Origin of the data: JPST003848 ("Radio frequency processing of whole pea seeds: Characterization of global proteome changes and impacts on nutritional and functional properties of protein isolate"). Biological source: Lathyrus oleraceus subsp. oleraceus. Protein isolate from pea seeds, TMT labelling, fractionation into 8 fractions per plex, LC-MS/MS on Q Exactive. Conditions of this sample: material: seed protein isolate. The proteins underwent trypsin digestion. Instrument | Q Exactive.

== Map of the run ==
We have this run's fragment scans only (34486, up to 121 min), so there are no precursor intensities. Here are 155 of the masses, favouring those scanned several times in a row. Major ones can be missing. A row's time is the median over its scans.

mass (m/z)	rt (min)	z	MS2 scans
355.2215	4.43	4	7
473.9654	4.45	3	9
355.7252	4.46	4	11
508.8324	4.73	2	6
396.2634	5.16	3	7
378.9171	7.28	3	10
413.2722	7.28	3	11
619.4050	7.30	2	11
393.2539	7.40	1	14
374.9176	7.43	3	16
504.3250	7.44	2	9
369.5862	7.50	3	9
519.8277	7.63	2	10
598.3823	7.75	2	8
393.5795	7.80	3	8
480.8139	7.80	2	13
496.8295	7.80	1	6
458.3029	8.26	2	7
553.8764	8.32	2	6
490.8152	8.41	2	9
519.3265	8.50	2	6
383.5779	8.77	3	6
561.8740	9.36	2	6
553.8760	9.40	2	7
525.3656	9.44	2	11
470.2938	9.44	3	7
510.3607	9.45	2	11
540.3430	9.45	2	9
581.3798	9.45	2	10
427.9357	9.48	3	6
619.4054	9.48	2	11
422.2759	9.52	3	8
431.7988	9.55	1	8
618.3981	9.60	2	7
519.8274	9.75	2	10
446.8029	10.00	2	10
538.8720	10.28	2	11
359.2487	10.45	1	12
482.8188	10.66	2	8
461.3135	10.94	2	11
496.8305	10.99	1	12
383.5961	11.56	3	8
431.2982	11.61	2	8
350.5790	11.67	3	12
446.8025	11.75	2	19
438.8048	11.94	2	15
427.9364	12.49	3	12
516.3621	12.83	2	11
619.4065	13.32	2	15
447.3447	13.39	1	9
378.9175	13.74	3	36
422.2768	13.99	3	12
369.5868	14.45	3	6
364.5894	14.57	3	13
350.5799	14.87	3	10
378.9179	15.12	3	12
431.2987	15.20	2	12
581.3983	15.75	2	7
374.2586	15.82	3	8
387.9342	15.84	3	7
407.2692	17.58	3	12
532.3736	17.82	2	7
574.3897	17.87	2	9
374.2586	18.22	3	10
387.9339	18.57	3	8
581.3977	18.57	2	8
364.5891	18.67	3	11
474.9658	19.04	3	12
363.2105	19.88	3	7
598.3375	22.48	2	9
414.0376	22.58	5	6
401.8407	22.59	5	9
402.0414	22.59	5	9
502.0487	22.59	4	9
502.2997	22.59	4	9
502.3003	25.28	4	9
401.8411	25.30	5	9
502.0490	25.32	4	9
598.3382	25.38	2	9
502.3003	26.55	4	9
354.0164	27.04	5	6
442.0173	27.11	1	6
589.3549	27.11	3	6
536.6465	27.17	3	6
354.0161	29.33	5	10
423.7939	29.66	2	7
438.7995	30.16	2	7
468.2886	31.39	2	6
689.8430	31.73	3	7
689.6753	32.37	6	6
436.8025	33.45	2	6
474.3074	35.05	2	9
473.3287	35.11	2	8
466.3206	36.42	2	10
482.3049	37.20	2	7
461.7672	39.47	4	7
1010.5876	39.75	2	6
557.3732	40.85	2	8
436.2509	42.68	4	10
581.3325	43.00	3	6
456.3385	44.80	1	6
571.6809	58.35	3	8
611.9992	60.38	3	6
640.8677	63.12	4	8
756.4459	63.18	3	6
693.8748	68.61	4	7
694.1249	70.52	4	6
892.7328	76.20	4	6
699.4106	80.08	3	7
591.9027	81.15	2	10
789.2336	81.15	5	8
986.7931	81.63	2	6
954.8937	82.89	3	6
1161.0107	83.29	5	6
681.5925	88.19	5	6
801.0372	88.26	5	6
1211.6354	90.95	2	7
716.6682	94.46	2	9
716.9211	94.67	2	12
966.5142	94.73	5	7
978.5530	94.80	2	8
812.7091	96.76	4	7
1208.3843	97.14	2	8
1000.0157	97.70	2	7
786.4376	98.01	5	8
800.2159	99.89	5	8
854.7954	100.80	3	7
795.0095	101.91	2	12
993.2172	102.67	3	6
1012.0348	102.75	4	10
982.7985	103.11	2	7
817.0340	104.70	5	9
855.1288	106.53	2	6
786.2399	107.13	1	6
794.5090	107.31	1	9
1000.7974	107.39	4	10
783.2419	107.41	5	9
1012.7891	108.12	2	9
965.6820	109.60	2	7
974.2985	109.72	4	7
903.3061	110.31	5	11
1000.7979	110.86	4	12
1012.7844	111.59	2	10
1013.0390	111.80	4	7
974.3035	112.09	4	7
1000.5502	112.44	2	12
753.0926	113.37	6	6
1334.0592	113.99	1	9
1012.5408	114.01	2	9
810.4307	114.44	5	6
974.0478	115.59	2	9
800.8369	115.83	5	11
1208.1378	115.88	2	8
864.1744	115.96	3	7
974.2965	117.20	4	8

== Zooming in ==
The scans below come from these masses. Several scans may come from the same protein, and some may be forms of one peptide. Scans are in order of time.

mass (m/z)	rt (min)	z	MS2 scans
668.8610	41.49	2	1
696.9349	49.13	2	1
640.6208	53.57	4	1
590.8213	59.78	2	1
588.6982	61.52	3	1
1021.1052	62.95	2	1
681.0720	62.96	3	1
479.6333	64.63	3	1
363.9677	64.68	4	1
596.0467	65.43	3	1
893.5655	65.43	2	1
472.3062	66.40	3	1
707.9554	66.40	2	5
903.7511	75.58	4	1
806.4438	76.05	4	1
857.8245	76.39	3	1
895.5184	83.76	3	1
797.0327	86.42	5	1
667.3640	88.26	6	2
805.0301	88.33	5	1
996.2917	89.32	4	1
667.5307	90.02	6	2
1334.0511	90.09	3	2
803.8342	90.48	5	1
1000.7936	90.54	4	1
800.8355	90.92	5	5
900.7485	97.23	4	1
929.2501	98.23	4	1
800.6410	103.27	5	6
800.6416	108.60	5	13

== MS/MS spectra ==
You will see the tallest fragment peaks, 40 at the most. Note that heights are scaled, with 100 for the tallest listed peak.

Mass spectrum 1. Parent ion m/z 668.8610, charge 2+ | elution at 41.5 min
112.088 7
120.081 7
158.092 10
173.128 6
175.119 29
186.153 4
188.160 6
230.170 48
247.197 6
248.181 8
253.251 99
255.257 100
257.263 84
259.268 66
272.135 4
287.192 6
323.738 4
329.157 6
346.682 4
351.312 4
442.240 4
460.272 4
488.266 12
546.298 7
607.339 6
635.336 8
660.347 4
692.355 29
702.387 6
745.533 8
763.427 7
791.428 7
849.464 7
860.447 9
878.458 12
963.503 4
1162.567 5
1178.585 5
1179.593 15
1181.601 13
Call: [TMT6plex]-GSNFGVSIGNR (prob. 99%)
Interpreted peaks: imm. R-NH3 (112.088) | imm. F (120.081) | y1-NH3 (158.092) | y1 (175.119) | whole tag (230.170) | y2-NH3 (272.135) | b1 (287.192) | y3-NH3 (329.157) | y4-NH3 (442.240) | a3 (460.272) | b3 (488.266) | y5 (546.298) | a4 (607.339) | b4 (635.336) | precursor-NH3++ (660.347) | b5 (692.355) | y7 (702.387) | a6 (763.427) | b6 (791.428) | y8 (849.464) | b7-H2O (860.447) | b7 (878.458) | y9 (963.503)

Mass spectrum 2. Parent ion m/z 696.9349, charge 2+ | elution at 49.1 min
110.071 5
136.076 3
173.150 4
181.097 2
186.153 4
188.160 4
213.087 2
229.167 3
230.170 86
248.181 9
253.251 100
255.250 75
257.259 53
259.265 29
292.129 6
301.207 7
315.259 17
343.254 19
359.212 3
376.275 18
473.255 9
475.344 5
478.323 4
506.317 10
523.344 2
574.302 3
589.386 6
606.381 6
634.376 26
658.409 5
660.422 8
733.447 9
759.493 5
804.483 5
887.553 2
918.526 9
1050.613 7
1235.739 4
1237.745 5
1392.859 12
Call: [TMT6plex]-IYQVANVK[TMT6plex] (prob. 99%)
Interpreted peaks: imm. Y (136.076) | whole tag (230.170) | a1 (315.259) | b1 (343.254) | y1 (376.275) | y2 (475.344) | a2 (478.323) | b2 (506.317) | y3 (589.386) | a3 (606.381) | b3 (634.376) | y4 (660.422) | b4 (733.447) | y5 (759.493) | b5 (804.483) | y6 (887.553) | b6 (918.526) | y7 (1050.613) | precursor (1392.859)

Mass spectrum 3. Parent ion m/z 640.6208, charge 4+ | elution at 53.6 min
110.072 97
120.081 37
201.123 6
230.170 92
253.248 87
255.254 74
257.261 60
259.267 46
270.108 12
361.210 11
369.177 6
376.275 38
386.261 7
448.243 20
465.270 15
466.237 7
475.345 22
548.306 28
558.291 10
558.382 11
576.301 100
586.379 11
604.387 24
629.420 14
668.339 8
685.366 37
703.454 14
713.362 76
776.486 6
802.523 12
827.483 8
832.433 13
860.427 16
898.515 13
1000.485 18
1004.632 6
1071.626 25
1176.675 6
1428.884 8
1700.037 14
Call: [TMT6plex]-MSQHFASLK[TMT6plex]PGDVVEVK[TMT6plex] (prob. 99%)
Interpreted peaks: imm. H (110.072) | imm. F (120.081) | internal-SL (201.123) | whole tag (230.170) | internal-PGD (270.108) | b1 (361.210) | internal-PGDV (369.177) | y1 (376.275) | b2 (448.243) | b6++ (466.237) | y2 (475.345) | b11+++ (548.306) | b3-H2O (558.291) | internal-SLK[TMT6plex] (558.382) | b3 (576.301) | y3-H2O (586.379) | y3 (604.387) | internal-ASLK[TMT6plex] (629.420) | a4 (685.366) | y4 (703.454) | b4 (713.362) | y5 (802.523) | a5 (832.433) | b5 (860.427) | b7-H2O (1000.485) | y8 (1071.626) | y9 (1428.884) | y12 (1700.037)

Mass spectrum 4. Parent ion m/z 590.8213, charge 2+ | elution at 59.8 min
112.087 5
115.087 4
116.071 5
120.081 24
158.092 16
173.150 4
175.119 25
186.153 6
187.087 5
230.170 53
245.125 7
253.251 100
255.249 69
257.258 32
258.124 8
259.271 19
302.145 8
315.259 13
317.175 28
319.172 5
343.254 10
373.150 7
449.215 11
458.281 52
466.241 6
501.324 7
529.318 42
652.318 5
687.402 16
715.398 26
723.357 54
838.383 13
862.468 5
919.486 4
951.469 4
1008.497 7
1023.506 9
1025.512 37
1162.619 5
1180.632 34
Call: [TMT6plex]-IDAWFGSR (prob. 99%)
Interpreted peaks: imm. R-NH3 (112.087) | imm. F (120.081) | y1-NH3 (158.092) | y1 (175.119) | whole tag (230.170) | y2-NH3 (245.125) | internal-AW (258.124) | y3-NH3 (302.145) | a1 (315.259) | y3 (319.172) | b1 (343.254) | internal-DAW (373.150) | y4-NH3 (449.215) | b2 (458.281) | y4 (466.241) | a3 (501.324) | b3 (529.318) | y5 (652.318) | a4 (687.402) | b4 (715.398) | y6 (723.357) | y7 (838.383) | b5 (862.468) | b6 (919.486) | precursor (1180.632)

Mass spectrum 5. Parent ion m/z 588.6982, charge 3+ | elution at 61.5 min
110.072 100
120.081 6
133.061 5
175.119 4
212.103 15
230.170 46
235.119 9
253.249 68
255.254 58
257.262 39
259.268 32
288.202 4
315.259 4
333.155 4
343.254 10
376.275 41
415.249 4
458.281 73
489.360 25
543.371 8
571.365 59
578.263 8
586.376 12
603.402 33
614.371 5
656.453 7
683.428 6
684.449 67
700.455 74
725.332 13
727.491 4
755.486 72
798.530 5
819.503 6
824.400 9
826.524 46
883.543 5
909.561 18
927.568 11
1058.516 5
Call: [TMT6plex]-LDILAATHPNLK[TMT6plex] (prob. 99%)
Interpreted peaks: imm. H (110.072) | internal-PN (212.103) | whole tag (230.170) | internal-HP (235.119) | a1 (315.259) | b1 (343.254) | y1 (376.275) | b2 (458.281) | y2 (489.360) | a3 (543.371) | b3 (571.365) | y3-NH3 (586.376) | y3 (603.402) | a4 (656.453) | y4-NH3 (683.428) | b4 (684.449) | y4 (700.455) | a5 (727.491) | b5 (755.486) | a6 (798.530) | b6 (826.524) | b7-H2O (909.561) | b7 (927.568)

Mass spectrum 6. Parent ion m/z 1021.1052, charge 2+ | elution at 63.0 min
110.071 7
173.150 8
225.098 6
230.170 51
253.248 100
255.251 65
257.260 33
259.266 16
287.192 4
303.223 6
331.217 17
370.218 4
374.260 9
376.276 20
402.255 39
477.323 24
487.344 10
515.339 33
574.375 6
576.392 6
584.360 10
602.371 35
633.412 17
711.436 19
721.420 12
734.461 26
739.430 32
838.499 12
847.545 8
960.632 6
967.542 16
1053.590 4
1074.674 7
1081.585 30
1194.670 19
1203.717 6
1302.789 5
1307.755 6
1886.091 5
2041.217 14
Call: [TMT6plex]-TALSHVENLITGVTK[TMT6plex] (prob. 99%)
Interpreted peaks: imm. H (110.071) | internal-SH (225.098) | whole tag (230.170) | a1 (303.223) | b1 (331.217) | a2 (374.260) | y1 (376.276) | b2 (402.255) | y2 (477.323) | a3 (487.344) | b3 (515.339) | a4 (574.375) | y3 (576.392) | b4-H2O (584.360) | b4 (602.371) | y4 (633.412) | a5 (711.436) | b5-H2O (721.420) | y5 (734.461) | b5 (739.430) | b6 (838.499) | y6 (847.545) | y7 (960.632) | b7 (967.542) | a8 (1053.590) | y8 (1074.674) | b8 (1081.585) | b9 (1194.670) | y9 (1203.717) | y10 (1302.789) | b10 (1307.755) | precursor (2041.217)

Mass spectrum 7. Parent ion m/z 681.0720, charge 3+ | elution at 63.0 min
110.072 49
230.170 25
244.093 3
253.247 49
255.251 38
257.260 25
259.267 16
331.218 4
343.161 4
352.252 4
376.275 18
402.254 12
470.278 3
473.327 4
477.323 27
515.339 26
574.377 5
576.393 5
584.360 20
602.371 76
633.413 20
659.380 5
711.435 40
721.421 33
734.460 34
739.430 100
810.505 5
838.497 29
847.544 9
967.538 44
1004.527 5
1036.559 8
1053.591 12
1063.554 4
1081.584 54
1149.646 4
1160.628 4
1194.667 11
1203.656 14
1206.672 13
The same neutral mass as scan 6, in a different charge state and at about the same time. Shared peaks include that scan's b8, b9, y1, y2, y3, y4, y5 and y6.
Call: [TMT6plex]-TALSHVENLITGVTK[TMT6plex] (prob. 99%)
Interpreted peaks: imm. H (110.072) | whole tag (230.170) | internal-EN (244.093) | b1 (331.218) | internal-VEN (343.161) | y1 (376.275) | b2 (402.254) | y2 (477.323) | b3 (515.339) | a4 (574.377) | y3 (576.393) | b4-H2O (584.360) | b4 (602.371) | y4 (633.413) | a5 (711.435) | b5-H2O (721.421) | y5 (734.460) | b5 (739.430) | a6 (810.505) | b6 (838.497) | y6 (847.544) | b7 (967.538) | a8 (1053.591) | b8 (1081.584) | b9 (1194.667)

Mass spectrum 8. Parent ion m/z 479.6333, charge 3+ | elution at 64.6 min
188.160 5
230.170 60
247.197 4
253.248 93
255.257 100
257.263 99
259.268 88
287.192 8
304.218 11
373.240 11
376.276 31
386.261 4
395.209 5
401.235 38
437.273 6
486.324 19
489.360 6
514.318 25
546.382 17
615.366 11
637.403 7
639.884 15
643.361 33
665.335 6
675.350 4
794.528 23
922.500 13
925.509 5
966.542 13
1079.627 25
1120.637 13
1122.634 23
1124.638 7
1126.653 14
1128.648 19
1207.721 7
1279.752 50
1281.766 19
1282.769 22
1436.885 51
Call: none found

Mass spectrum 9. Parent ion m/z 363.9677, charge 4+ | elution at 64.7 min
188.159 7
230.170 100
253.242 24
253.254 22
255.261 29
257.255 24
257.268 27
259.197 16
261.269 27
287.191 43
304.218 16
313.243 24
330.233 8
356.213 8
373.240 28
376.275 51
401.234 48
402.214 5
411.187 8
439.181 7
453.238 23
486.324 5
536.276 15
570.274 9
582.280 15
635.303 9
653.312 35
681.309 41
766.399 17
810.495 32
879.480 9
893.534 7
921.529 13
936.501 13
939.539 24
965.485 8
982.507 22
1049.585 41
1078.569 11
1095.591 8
Call: [TMT6plex]-GNLELLGLK[TMT6plex] with a calcium ion in place of two protons (+37.947 Da); the site is not settled (prob. 90%)
Interpreted peaks: whole tag (230.170) | a1 (259.197) | b1 (287.191) | y4++ (330.233) | a2 (373.240) | y1 (376.275) | b2 (401.234) | a3 (486.324) | a4 (653.312) | b4 (681.309) | y6-H2O (921.529) | y6 (939.539)

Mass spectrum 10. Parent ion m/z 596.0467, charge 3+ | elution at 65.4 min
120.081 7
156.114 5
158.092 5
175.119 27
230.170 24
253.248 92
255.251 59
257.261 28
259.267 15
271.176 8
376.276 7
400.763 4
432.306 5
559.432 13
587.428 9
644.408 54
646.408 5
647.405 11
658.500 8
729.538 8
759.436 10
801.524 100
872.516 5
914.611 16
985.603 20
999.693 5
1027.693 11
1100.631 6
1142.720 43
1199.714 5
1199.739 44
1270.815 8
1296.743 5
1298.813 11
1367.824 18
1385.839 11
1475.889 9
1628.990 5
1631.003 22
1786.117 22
Call: [TMT6plex]-K[TMT6plex]VDLLDGVSIIR (prob. 99%)
Interpreted peaks: y1-NH3 (158.092) | y1 (175.119) | whole tag (230.170) | y2-NH3 (271.176) | a1 (559.432) | b1 (587.428) | y6 (644.408) | a2 (658.500) | y7 (759.436) | b3 (801.524) | y8 (872.516) | b4 (914.611) | y9 (985.603) | a5 (999.693) | b5 (1027.693) | y10 (1100.631) | b6 (1142.720) | b7 (1199.739) | a8 (1270.815) | b8 (1298.813) | b9-H2O (1367.824) | b9 (1385.839) | precursor (1786.117)

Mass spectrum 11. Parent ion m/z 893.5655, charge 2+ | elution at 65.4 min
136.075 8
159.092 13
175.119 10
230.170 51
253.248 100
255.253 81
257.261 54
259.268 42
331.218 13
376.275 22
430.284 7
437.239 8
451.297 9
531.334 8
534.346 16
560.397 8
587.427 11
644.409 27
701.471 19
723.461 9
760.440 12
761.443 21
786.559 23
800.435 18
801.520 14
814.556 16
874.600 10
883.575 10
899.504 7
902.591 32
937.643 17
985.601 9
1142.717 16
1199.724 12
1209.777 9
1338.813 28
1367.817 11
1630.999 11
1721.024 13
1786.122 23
The same neutral mass as scan 10, in a different charge state and at about the same time. The peaks in common include that scan's b1, b3, b6, y1, y6 and y9.
Call: [TMT6plex]-K[TMT6plex]VDLLDGVSIIR (prob. 90%)
Interpreted peaks: y1 (175.119) | whole tag (230.170) | b1 (587.427) | y6 (644.409) | b3 (801.520) | y9 (985.601) | b6 (1142.717) | b9-H2O (1367.817) | precursor (1786.122)

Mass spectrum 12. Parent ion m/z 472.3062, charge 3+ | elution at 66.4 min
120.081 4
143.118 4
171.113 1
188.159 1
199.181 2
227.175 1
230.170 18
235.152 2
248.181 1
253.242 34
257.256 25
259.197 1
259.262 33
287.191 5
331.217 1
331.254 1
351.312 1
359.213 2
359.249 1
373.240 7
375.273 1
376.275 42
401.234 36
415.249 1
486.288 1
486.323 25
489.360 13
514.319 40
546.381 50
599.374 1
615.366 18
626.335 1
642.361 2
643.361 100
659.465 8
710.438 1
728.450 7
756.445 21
Compared with scan 9, the neutral mass is about 37.94 Da lighter. The peaks in common include that scan's b1, b2 and y1. Shifted by that mass: that scan's b4 to 643.361.
Call: [TMT6plex]-GNLELLGLK[TMT6plex] (prob. 99%)
Interpreted peaks: internal-LG-CO (143.118) | internal-LG (171.113) | internal-LL-CO (199.181) | internal-LL (227.175) | whole tag (230.170) | a1 (259.197) | b1 (287.191) | y1-NH3 (359.249) | a2 (373.240) | y1 (376.275) | b2 (401.234) | a3 (486.323) | y2 (489.360) | b3 (514.319) | y3 (546.381) | a4 (615.366) | b4-NH3 (626.335) | b4 (643.361) | y4 (659.465) | a5 (728.450) | b5 (756.445)

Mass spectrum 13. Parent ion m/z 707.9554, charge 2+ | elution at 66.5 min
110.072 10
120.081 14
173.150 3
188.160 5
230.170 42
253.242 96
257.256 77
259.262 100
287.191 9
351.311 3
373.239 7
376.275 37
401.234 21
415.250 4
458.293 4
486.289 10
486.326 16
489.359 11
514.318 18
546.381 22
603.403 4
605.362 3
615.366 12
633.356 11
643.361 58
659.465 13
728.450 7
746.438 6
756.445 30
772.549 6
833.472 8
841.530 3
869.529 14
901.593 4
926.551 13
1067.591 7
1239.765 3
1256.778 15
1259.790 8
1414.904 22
The same neutral mass as scan 12, at another charge and at about the same time. Shared peaks include that scan's b2, b3, b4, b5, y1, y2, y3 and y4.
Call: [TMT6plex]-GNLELLGLK[TMT6plex] (prob. 99%)
Interpreted peaks: whole tag (230.170) | b1 (287.191) | a2 (373.239) | y1 (376.275) | b2 (401.234) | a3 (486.326) | y2 (489.359) | b3 (514.318) | y3 (546.381) | a4 (615.366) | b4 (643.361) | y4 (659.465) | a5 (728.450) | b5 (756.445) | y5 (772.549) | a6 (841.530) | b6 (869.529) | y6 (901.593) | b7 (926.551) | precursor (1414.904)

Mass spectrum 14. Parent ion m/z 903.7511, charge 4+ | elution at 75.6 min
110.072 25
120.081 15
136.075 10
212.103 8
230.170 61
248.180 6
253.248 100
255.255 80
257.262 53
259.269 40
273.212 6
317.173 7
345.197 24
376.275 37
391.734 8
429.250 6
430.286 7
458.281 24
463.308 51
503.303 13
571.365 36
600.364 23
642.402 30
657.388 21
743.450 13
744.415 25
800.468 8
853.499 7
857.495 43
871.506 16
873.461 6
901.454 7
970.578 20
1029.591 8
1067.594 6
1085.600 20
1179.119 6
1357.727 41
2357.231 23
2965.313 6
Call: [TMT6plex]-DLIATGGIDSNAVIFDRPSGQILATLSGHSK[TMT6plex] (prob. 98%)
Interpreted peaks: imm. H (110.072) | imm. F (120.081) | whole tag (230.170) | b1 (345.197) | y1 (376.275) | a2 (430.286) | b2 (458.281) | y2 (463.308) | b3 (571.365) | y3 (600.364) | b4 (642.402) | y4 (657.388) | b5 (743.450) | y5 (744.415) | b6 (800.468) | b7 (857.495) | b8 (970.578) | y8 (1029.591) | b9-H2O (1067.594) | b9 (1085.600) | b21++ (1179.119) | b12 (1357.727) | b21 (2357.231)

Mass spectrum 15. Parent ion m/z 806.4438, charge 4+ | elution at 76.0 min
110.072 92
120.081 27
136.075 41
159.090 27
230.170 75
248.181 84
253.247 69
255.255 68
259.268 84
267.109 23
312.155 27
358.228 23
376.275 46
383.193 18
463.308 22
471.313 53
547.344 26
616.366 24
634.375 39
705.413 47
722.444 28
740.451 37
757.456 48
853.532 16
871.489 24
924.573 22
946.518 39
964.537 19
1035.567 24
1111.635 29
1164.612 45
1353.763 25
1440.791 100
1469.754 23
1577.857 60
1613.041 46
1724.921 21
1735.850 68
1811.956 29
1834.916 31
Call: [TMT6plex]-QIPATLAPVDALETYTQISSHPFHK[TMT6plex] (prob. 90%)
Interpreted peaks: imm. H (110.072) | imm. F (120.081) | imm. Y (136.075) | whole tag (230.170) | internal-PVD (312.155) | b1 (358.228) | y1 (376.275) | internal-APVD (383.193) | b2 (471.313) | b5-H2O (722.444) | b5 (740.451) | y4 (757.456) | b6 (853.532) | b7 (924.573)

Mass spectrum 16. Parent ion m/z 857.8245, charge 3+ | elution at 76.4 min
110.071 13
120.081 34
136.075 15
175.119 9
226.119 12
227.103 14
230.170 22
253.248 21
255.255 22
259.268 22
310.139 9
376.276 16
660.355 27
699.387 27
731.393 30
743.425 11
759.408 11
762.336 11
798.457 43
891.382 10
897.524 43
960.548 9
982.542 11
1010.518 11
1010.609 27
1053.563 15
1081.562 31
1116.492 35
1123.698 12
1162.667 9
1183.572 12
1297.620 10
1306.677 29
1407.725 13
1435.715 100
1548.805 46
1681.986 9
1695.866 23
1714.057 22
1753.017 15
Call: [TMT6plex]-LSPGDVVIIPAGHPVAITASSNLN (prob. 90%)
Interpreted peaks: imm. H (110.071) | internal-PAG (226.119) | whole tag (230.170) | b5 (699.387) | b6 (798.457) | b7 (897.524) | b8 (1010.609) | b9 (1123.698) | b15 (1681.986) | b16 (1753.017)

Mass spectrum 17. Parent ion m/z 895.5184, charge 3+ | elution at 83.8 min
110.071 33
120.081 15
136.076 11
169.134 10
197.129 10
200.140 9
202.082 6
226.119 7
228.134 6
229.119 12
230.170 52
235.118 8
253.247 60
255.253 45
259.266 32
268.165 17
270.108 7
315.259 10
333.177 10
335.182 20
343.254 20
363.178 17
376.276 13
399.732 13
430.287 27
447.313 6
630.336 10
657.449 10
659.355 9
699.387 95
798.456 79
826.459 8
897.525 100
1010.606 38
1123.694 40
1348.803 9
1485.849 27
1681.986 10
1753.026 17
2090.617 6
Against scan 16, the neutral mass is about 113.08 Da heavier. Shared peaks include that scan's b5, b6, b7, b8, b9, b15 and b16.
Call: [TMT6plex]-LSPGDVVIIPAGHPVAITASSNLNL (prob. 90%)
Interpreted peaks: imm. H (110.071) | internal-PV-CO (169.134) | internal-PV (197.129) | internal-SN (202.082) | internal-PAG (226.119) | y2-H2O (228.134) | y2-NH3 (229.119) | whole tag (230.170) | internal-HP (235.118) | internal-PVA (268.165) | internal-PGD (270.108) | a1 (315.259) | b1 (343.254) | internal-PAGH (363.178) | b2 (430.287) | b5 (699.387) | b6 (798.456) | b7 (897.525) | b8 (1010.606) | b9 (1123.694) | b12 (1348.803) | b13 (1485.849) | b15 (1681.986) | b16 (1753.026)

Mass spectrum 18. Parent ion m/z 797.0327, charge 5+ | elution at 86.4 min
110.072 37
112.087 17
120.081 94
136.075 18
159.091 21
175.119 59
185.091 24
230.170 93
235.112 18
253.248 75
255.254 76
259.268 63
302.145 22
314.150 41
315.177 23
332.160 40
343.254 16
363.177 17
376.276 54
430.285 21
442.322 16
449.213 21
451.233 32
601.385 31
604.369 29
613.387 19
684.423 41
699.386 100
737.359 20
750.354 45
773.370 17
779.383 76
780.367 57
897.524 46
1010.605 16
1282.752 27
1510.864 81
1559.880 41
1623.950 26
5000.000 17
Call: [TMT6plex]-LSPGDVVIIPAGHPVAIT[Dehydrated]ASSNLNLLGFGINAENNER (prob. 10%); [TMT6plex]-LSPGDVVIIPAGHPVAITAS[Dehydrated]SNLNLLGFGINAENNER (prob. 10%); [TMT6plex]-LSPGDVVIIPAGHPVAITASS[Dehydrated]NLNLLGFGINAENNER (prob. 10%); [TMT6plex]-LSPGDVVIIPAGHPVAITASSNLNLLGFGINAENNE[Dehydrated]R (prob. 5%)
Interpreted peaks, assuming the first: imm. H (110.072) | imm. R-NH3 (112.087) | imm. F (120.081) | y1 (175.119) | whole tag (230.170) | b1 (343.254) | internal-PAGH (363.177) | b2 (430.285) | b5 (699.386) | b7 (897.524) | b8 (1010.605) | b30-NH3++ (1559.880)

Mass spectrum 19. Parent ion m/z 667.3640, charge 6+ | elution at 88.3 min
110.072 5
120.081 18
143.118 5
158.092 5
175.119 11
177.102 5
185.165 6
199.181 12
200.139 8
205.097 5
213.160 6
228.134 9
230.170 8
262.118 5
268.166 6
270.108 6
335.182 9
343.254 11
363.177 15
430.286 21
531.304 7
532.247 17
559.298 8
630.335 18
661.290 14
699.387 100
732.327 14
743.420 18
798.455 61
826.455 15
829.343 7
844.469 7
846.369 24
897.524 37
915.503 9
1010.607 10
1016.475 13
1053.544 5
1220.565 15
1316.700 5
Compared with scan 17, the neutral mass is about 1314.61 Da heavier. Recurring here: that scan's b1, b2, b5, b6, b7 and b8.
Call: [TMT6plex]-LSPGDVVIIPAGHPVAITASSNLNLLGFGINAENNER (prob. 90%)
Interpreted peaks: imm. H (110.072) | imm. F (120.081) | y1-NH3 (158.092) | y1 (175.119) | internal-GF-CO (177.102) | internal-VI-CO (185.165) | internal-NL-CO (200.139) | internal-GF (205.097) | internal-VI (213.160) | internal-NL (228.134) | whole tag (230.170) | internal-GFG (262.118) | internal-PVA (268.166) | internal-PGD (270.108) | b1 (343.254) | internal-PAGH (363.177) | b2 (430.286) | y4 (532.247) | internal-PAGHPV (559.298) | y5 (661.290) | b5 (699.387) | y6 (732.327) | b6 (798.455) | y7-NH3 (829.343) | y7 (846.369) | b7 (897.524) | b8 (1010.607) | y9 (1016.475) | y11 (1220.565)

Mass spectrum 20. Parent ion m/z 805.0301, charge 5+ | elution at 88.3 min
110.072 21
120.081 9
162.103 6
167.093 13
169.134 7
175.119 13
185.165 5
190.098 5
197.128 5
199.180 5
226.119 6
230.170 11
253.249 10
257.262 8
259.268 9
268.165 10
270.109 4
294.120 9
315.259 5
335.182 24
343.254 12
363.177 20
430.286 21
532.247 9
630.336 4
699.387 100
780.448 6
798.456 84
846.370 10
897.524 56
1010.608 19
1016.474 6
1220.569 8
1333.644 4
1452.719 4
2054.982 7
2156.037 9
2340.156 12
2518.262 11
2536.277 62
Call: unknown

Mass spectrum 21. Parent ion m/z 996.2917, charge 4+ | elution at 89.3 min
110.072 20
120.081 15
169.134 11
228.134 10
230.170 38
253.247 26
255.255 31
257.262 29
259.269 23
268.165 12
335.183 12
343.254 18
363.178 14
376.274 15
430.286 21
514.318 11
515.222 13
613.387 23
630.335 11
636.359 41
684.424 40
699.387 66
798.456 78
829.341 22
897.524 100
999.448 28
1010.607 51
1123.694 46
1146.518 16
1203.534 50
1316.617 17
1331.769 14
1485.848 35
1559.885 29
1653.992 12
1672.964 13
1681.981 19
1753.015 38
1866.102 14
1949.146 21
Call: [TMT6plex]-LSPGDVVIIPAGHPVAITASSNLNLLGFGINAENN[Ammonia-loss]ER (prob. 15%); [TMT6plex]-LSPGDVVIIPAGHPVAITASSNLNLLGFGINAEN[Ammonia-loss]NER (prob. 15%)
Interpreted peaks, assuming the first: imm. H (110.072) | imm. F (120.081) | internal-NL (228.134) | whole tag (230.170) | internal-PVA (268.165) | b1 (343.254) | internal-PAGH (363.178) | b2 (430.286) | y4 (515.222) | b5 (699.387) | b6 (798.456) | y7 (829.341) | b7 (897.524) | y9 (999.448) | b8 (1010.607) | b9 (1123.694) | y10 (1146.518) | y11 (1203.534) | y12 (1316.617) | a15 (1653.992) | b15 (1681.981) | b16 (1753.015) | b17 (1866.102) | b18-H2O (1949.146)

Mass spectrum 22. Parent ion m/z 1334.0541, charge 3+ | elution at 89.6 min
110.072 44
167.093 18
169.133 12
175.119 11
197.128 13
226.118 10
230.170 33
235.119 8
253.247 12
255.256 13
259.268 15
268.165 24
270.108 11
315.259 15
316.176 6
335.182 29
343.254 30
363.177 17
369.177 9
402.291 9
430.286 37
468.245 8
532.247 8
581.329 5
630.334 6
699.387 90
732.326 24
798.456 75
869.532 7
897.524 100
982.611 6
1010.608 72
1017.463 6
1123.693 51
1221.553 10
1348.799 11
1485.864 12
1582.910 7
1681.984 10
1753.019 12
Compared with scan 19, the neutral mass is about 1.00 Da heavier. Recurring here: scan 19's b2, b5, b6, b7, b8, y1, y4 and y6. Moved by the same mass: that scan's y9 to 1017.463, y11 to 1221.553.
Call: [TMT6plex]-LSPGDVVIIPAGHPVAITASSNLNLLGFGIN[Deamidated]AENNER (prob. 85%)
Interpreted peaks: imm. H (110.072) | internal-PV-CO (169.133) | y1 (175.119) | internal-PV (197.128) | internal-PAG (226.118) | whole tag (230.170) | internal-HP (235.119) | internal-PVA (268.165) | internal-PGD (270.108) | a1 (315.259) | b1 (343.254) | internal-PAGH (363.177) | internal-PGDV (369.177) | a2 (402.291) | b2 (430.286) | internal-PGDVV (468.245) | y4 (532.247) | internal-PGDVVI (581.329) | b5 (699.387) | y6 (732.326) | b6 (798.456) | a7 (869.532) | b7 (897.524) | a8 (982.611) | b8 (1010.608) | y9 (1017.463) | b9 (1123.693) | y11 (1221.553) | b12 (1348.799) | b13 (1485.864) | b14 (1582.910) | b15 (1681.984) | b16 (1753.019)

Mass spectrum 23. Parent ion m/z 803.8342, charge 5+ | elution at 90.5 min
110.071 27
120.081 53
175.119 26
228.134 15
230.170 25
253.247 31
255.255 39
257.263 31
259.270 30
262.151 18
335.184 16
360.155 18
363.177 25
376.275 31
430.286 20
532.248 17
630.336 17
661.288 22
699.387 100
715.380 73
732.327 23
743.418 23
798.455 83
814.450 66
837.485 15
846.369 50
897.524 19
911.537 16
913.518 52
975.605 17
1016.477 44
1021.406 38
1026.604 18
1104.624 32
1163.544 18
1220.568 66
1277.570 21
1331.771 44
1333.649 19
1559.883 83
Call: [TMT6plex]-LSP[Oxidation]GDVVIIPAGHPVAITASSNLNLLGFGINAENNER (prob. 35%)
Interpreted peaks: imm. H (110.071) | imm. F (120.081) | y1 (175.119) | internal-NL (228.134) | whole tag (230.170) | internal-PAGH (363.177) | b2 (430.286) | y4 (532.248) | y5 (661.288) | b5 (715.380) | y6 (732.327) | b6 (814.450) | y7 (846.369) | b7 (913.518) | y9 (1016.477) | b8 (1026.604) | y10 (1163.544) | y11 (1220.568) | y12 (1333.649)

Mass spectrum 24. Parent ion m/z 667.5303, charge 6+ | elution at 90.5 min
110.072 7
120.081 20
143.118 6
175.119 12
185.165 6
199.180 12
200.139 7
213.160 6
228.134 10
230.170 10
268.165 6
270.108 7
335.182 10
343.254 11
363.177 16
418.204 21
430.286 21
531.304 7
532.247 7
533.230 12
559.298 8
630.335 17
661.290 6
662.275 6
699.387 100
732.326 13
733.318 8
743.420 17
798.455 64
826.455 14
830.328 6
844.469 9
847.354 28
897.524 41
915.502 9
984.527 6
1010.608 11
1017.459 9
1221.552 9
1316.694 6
Call: [TMT6plex]-LSPGDVVIIPAGHPVAITASSNLNLLGFGINAEN[Deamidated]NER (prob. 45%); [TMT6plex]-LSPGDVVIIPAGHPVAITASSNLNLLGFGIN[Deamidated]AENNER (prob. 40%)
Interpreted peaks, assuming the first: imm. H (110.072) | imm. F (120.081) | y1 (175.119) | internal-VI-CO (185.165) | internal-NL-CO (200.139) | internal-VI (213.160) | internal-NL (228.134) | whole tag (230.170) | internal-PVA (268.165) | internal-PGD (270.108) | b1 (343.254) | internal-PAGH (363.177) | y3 (418.204) | b2 (430.286) | y4 (533.230) | internal-PAGHPV (559.298) | y5 (662.275) | b5 (699.387) | y6 (733.318) | b6 (798.455) | y7-NH3 (830.328) | y7 (847.354) | b7 (897.524) | b8 (1010.608) | y9 (1017.459) | y11 (1221.552)

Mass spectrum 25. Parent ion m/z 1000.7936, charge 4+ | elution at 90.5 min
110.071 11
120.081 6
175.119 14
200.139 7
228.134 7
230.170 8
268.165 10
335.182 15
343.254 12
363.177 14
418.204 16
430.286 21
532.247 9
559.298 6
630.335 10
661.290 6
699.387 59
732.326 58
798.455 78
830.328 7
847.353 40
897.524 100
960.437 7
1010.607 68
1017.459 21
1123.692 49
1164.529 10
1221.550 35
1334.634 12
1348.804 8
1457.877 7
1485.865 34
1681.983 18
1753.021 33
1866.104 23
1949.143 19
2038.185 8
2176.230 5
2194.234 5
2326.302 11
The same neutral mass as scan 22, at another charge. Recurring here: that scan's b13, b15, b16, y1, y4, y6, y9 and y11.
Call: [TMT6plex]-LSPGDVVIIPAGHPVAITASSNLNLLGFGIN[Deamidated]AENNER (prob. 99%)
Interpreted peaks: imm. H (110.071) | imm. F (120.081) | y1 (175.119) | internal-NL-CO (200.139) | internal-NL (228.134) | whole tag (230.170) | internal-PVA (268.165) | b1 (343.254) | internal-PAGH (363.177) | y3 (418.204) | b2 (430.286) | y4 (532.247) | internal-PAGHPV (559.298) | y5 (661.290) | b5 (699.387) | y6 (732.326) | b6 (798.455) | y7-NH3 (830.328) | y7 (847.353) | b7 (897.524) | y8 (960.437) | b8 (1010.607) | y9 (1017.459) | b9 (1123.692) | y10 (1164.529) | y11 (1221.550) | y12 (1334.634) | b12 (1348.804) | b13 (1485.865) | b15 (1681.983) | b16 (1753.021) | b17 (1866.104) | b18-H2O (1949.143) | b19 (2038.185) | b21-H2O (2194.234) | b22 (2326.302)

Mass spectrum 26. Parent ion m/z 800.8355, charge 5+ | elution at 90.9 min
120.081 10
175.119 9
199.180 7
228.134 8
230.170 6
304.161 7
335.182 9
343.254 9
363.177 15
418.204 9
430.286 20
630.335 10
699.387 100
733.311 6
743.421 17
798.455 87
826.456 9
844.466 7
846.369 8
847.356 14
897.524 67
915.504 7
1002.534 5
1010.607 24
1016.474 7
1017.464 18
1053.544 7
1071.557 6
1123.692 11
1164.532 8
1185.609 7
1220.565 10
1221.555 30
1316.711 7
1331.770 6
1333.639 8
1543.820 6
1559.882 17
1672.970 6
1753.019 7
The same neutral mass as scan 22, at another charge. A modification may sit on another residue here, which would move the fragments between the two sites. Shared peaks include scan 22's b6, b7, b8, b9, b16, y1, y9 and y11.
Call: [TMT6plex]-LSPGDVVIIPAGHPVAITASSNLNLLGFGINAEN[Deamidated]NER (prob. 70%); [TMT6plex]-LSPGDVVIIPAGHPVAITASSNLNLLGFGINAENN[Deamidated]ER (prob. 10%)
Interpreted peaks, assuming the first: imm. F (120.081) | y1 (175.119) | internal-NL (228.134) | whole tag (230.170) | y2 (304.161) | b1 (343.254) | internal-PAGH (363.177) | y3 (418.204) | b2 (430.286) | b5 (699.387) | y6 (733.311) | b6 (798.455) | y7 (847.356) | b7 (897.524) | b8 (1010.607) | y9 (1017.464) | b9 (1123.692) | y10 (1164.532) | y11 (1221.555) | b16 (1753.019)

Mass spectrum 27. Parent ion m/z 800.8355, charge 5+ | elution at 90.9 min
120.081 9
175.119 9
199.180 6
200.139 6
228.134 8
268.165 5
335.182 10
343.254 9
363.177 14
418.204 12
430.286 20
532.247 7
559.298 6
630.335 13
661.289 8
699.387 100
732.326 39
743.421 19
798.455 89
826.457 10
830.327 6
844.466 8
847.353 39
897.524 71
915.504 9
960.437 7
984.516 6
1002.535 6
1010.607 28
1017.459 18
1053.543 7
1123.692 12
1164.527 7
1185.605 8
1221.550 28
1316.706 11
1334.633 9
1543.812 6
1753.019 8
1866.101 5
The same neutral mass as scan 22, at another charge. Shared peaks include scan 22's b8, b9, b16, y1, y4, y6, y9 and y11.
Call: [TMT6plex]-LSPGDVVIIPAGHPVAITASSNLNLLGFGIN[Deamidated]AENNER (prob. 98%)
Interpreted peaks: imm. F (120.081) | y1 (175.119) | internal-NL-CO (200.139) | internal-NL (228.134) | internal-PVA (268.165) | b1 (343.254) | internal-PAGH (363.177) | y3 (418.204) | b2 (430.286) | y4 (532.247) | internal-PAGHPV (559.298) | y5 (661.289) | b5 (699.387) | y6 (732.326) | b6 (798.455) | y7-NH3 (830.327) | y7 (847.353) | b7 (897.524) | y8 (960.437) | b8 (1010.607) | y9 (1017.459) | b9 (1123.692) | y10 (1164.527) | y11 (1221.550) | y12 (1334.633) | b16 (1753.019) | b17 (1866.101)

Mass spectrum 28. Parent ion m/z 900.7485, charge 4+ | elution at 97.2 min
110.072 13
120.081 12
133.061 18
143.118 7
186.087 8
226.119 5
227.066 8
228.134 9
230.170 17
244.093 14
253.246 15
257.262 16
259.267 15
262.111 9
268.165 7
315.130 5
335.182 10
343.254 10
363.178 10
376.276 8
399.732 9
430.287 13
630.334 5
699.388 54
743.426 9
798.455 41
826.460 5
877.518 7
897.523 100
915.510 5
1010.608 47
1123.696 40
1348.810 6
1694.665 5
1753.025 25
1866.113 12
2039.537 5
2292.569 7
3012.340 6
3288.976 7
Compared with scan 19, this peptide measures about 399.18 Da lighter. Shared peaks include that scan's b1, b2, b5, b6, b7 and b8.
Call: [TMT6plex]-LSPGDVVIIPAGHPVAITASSNLNLLGFGINAEN (prob. 90%)
Interpreted peaks: imm. H (110.072) | imm. F (120.081) | y1 (133.061) | internal-NA (186.087) | internal-PAG (226.119) | internal-NL (228.134) | whole tag (230.170) | y2-H2O (244.093) | internal-PVA (268.165) | y3-H2O (315.130) | b1 (343.254) | internal-PAGH (363.178) | b2 (430.287) | b5 (699.388) | b6 (798.455) | b7 (897.523) | b8 (1010.608) | b9 (1123.696) | b12 (1348.810) | b16 (1753.025) | b17 (1866.113)

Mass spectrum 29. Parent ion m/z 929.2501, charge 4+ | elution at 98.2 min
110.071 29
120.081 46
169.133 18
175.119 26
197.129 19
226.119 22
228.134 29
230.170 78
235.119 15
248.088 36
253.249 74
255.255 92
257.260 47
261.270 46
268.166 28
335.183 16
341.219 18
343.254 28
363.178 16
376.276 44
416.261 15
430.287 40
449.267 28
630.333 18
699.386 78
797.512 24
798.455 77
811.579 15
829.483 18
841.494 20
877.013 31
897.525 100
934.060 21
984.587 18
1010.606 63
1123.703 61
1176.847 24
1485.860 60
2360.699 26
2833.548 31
Against scan 28, the neutral mass is about 114.01 Da heavier. The peaks in common include that scan's b1, b2, b5, b6, b7 and b8.
Call: [TMT6plex]-LSPGDVVIIPAGHPVAITASSNLNLLGFGINAENN (prob. 90%)
Interpreted peaks: imm. H (110.071) | imm. F (120.081) | internal-PV-CO (169.133) | internal-PV (197.129) | internal-PAG (226.119) | internal-NL (228.134) | whole tag (230.170) | internal-HP (235.119) | internal-PVA (268.166) | internal-LNL (341.219) | b1 (343.254) | internal-PAGH (363.178) | b2 (430.287) | b5 (699.386) | b6 (798.455) | b15++ (841.494) | b16++ (877.013) | b7 (897.525) | b8 (1010.606) | b13 (1485.860)

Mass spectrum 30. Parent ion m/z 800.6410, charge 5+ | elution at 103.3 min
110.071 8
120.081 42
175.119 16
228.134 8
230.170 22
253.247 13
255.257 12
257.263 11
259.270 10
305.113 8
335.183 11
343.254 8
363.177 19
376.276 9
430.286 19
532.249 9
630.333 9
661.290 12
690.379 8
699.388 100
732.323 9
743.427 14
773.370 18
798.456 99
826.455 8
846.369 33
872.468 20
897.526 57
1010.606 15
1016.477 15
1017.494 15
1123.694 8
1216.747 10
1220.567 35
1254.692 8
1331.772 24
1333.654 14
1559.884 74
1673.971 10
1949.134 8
The same neutral mass as scan 19, in a different charge state, but 15 min later. Shared peaks include scan 19's b8, y1, y4, y5, y6, y7, y9 and y11.
Call: [TMT6plex]-LSPGDVVIIPAGHPVAITASSNLNLLGFGINAENNER (prob. 90%)
Interpreted peaks: imm. H (110.071) | imm. F (120.081) | y1 (175.119) | internal-NL (228.134) | whole tag (230.170) | b1 (343.254) | internal-PAGH (363.177) | b2 (430.286) | y4 (532.249) | y5 (661.290) | b5 (699.388) | y6 (732.323) | b13++ (743.427) | b6 (798.456) | y7 (846.369) | b7 (897.526) | b8 (1010.606) | y9 (1016.477) | b9 (1123.694) | y11 (1220.567) | y12 (1333.654) | b18-H2O (1949.134)

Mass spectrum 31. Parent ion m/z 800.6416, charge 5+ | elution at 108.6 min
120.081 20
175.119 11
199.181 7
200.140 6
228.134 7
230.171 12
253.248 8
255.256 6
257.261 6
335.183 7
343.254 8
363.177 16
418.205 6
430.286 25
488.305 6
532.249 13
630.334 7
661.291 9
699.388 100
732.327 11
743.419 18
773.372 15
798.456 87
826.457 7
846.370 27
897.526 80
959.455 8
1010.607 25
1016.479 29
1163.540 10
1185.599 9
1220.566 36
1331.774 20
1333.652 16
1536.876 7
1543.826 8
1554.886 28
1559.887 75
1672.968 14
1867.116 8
The same precursor as scan 30, but 5 min later. Shared peaks include scan 30's y1, y4, y5, y6, y7, y9, y11 and y12.
Call: [TMT6plex]-LSPGDVVIIPAGHPVAITASSNLNLLGFGINAENNER (prob. 90%)
Interpreted peaks: imm. F (120.081) | y1 (175.119) | internal-NL-CO (200.140) | internal-NL (228.134) | whole tag (230.171) | b1 (343.254) | internal-PAGH (363.177) | y3 (418.205) | b2 (430.286) | y4 (532.249) | y5 (661.291) | b5 (699.388) | y6 (732.327) | b6 (798.456) | y7 (846.370) | b7 (897.526) | y8 (959.455) | b8 (1010.607) | y9 (1016.479) | y10 (1163.540) | y11 (1220.566) | y12 (1333.652)

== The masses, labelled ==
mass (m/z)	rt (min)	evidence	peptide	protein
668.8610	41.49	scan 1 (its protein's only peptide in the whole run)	[TMT6plex]-GSNFGVSIGNR	3-cyanoalanine hydratase (A0A9D4VSN1) (rests on one peptide)
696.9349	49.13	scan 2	[TMT6plex]-IYQVANVK[TMT6plex]	Pre-mRNA-processing factor 19 (A0A9D4W9T5)
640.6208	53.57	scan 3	[TMT6plex]-MSQHFASLK[TMT6plex]PGDVVEVK[TMT6plex]	NADH-cytochrome b5 reductase (A0A9D4XCF2)
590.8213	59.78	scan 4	[TMT6plex]-IDAWFGSR	60S ribosomal protein L9 (A0A9D5AEV2)
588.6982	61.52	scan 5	[TMT6plex]-LDILAATHPNLK[TMT6plex]	NADH-cytochrome b5 reductase (A0A9D4XCF2)
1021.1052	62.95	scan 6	[TMT6plex]-TALSHVENLITGVTK[TMT6plex]	60S ribosomal protein L9 (A0A9D5AEV2)
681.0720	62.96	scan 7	[TMT6plex]-TALSHVENLITGVTK[TMT6plex]	60S ribosomal protein L9 (A0A9D5AEV2)
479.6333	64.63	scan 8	unknown	-
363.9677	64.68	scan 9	[TMT6plex]-GNLELLGLK[TMT6plex] with a calcium ion in place of two protons (+37.947 Da); the site is not settled	cvc
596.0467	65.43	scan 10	[TMT6plex]-K[TMT6plex]VDLLDGVSIIR	60S ribosomal protein L9 (A0A9D5AEV2)
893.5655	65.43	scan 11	[TMT6plex]-K[TMT6plex]VDLLDGVSIIR	60S ribosomal protein L9 (A0A9D5AEV2)
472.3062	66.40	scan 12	[TMT6plex]-GNLELLGLK[TMT6plex]	cvc
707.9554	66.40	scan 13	[TMT6plex]-GNLELLGLK[TMT6plex]	cvc
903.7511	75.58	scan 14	[TMT6plex]-DLIATGGIDSNAVIFDRPSGQILATLSGHSK[TMT6plex]	Pre-mRNA-processing factor 19 (A0A9D4W9T5)
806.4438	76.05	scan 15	[TMT6plex]-QIPATLAPVDALETYTQISSHPFHK[TMT6plex]	Pre-mRNA-processing factor 19 (A0A9D4W9T5)
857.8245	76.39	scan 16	[TMT6plex]-LSPGDVVIIPAGHPVAITASSNLN	cvc
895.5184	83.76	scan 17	[TMT6plex]-LSPGDVVIIPAGHPVAITASSNLNL	cvc
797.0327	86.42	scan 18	[TMT6plex]-LSPGDVVIIPAGHPVAIT[Dehydrated]ASSNLNLLGFGINAENNER (only a guess)	cvc, if the peptide is right
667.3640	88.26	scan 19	[TMT6plex]-LSPGDVVIIPAGHPVAITASSNLNLLGFGINAENNER	cvc
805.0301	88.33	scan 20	unknown	-
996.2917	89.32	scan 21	[TMT6plex]-LSPGDVVIIPAGHPVAITASSNLNLLGFGINAENN[Ammonia-loss]ER (only a guess)	cvc, if the peptide is right
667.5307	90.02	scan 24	[TMT6plex]-LSPGDVVIIPAGHPVAITASSNLNLLGFGINAEN[Deamidated]NER (site uncertain)	cvc
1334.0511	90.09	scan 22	[TMT6plex]-LSPGDVVIIPAGHPVAITASSNLNLLGFGIN[Deamidated]AENNER	cvc
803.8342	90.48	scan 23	[TMT6plex]-LSP[Oxidation]GDVVIIPAGHPVAITASSNLNLLGFGINAENNER (only a guess)	cvc, if the peptide is right
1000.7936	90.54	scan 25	[TMT6plex]-LSPGDVVIIPAGHPVAITASSNLNLLGFGIN[Deamidated]AENNER	cvc
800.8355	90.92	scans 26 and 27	[TMT6plex]-LSPGDVVIIPAGHPVAITASSNLNLLGFGIN[Deamidated]AENNER	cvc
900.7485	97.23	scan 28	[TMT6plex]-LSPGDVVIIPAGHPVAITASSNLNLLGFGINAEN	cvc
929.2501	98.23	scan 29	[TMT6plex]-LSPGDVVIIPAGHPVAITASSNLNLLGFGINAENN	cvc
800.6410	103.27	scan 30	[TMT6plex]-LSPGDVVIIPAGHPVAITASSNLNLLGFGINAENNER	cvc
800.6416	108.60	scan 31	[TMT6plex]-LSPGDVVIIPAGHPVAITASSNLNLLGFGINAENNER	cvc

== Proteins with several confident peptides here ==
- Scans 2, 14 and 15: 3 peptides of Pre-mRNA-processing factor 19 (KIW84_063428, A0A9D4W9T5). These scans cover residues 197-221, 237-267 and 462-469 of its 522 residues.
- Scans 3 and 5: 2 peptides of NADH-cytochrome b5 reductase (KIW84_041359, A0A9D4XCF2). These scans cover residues 166-182 and 245-256 of its 335 residues.
- Scans 4, 6, 7, 10 and 11: 3 peptides of 60S ribosomal protein L9 (KIW84_052217, A0A9D5AEV2). These scans cover residues 107-114, 122-136 and 175-186 of its 241 residues.
- Scans 9, 12, 13, 16, 17, 19, 22, 24, 25, 27, 28, 29, 30 and 31: 6 peptides of Convicilin (cvc, Q9M3X6). These scans cover residues 477-485 and 508-544 of its 613 residues. Scans 18, 21, 23 and 26 may belong here too.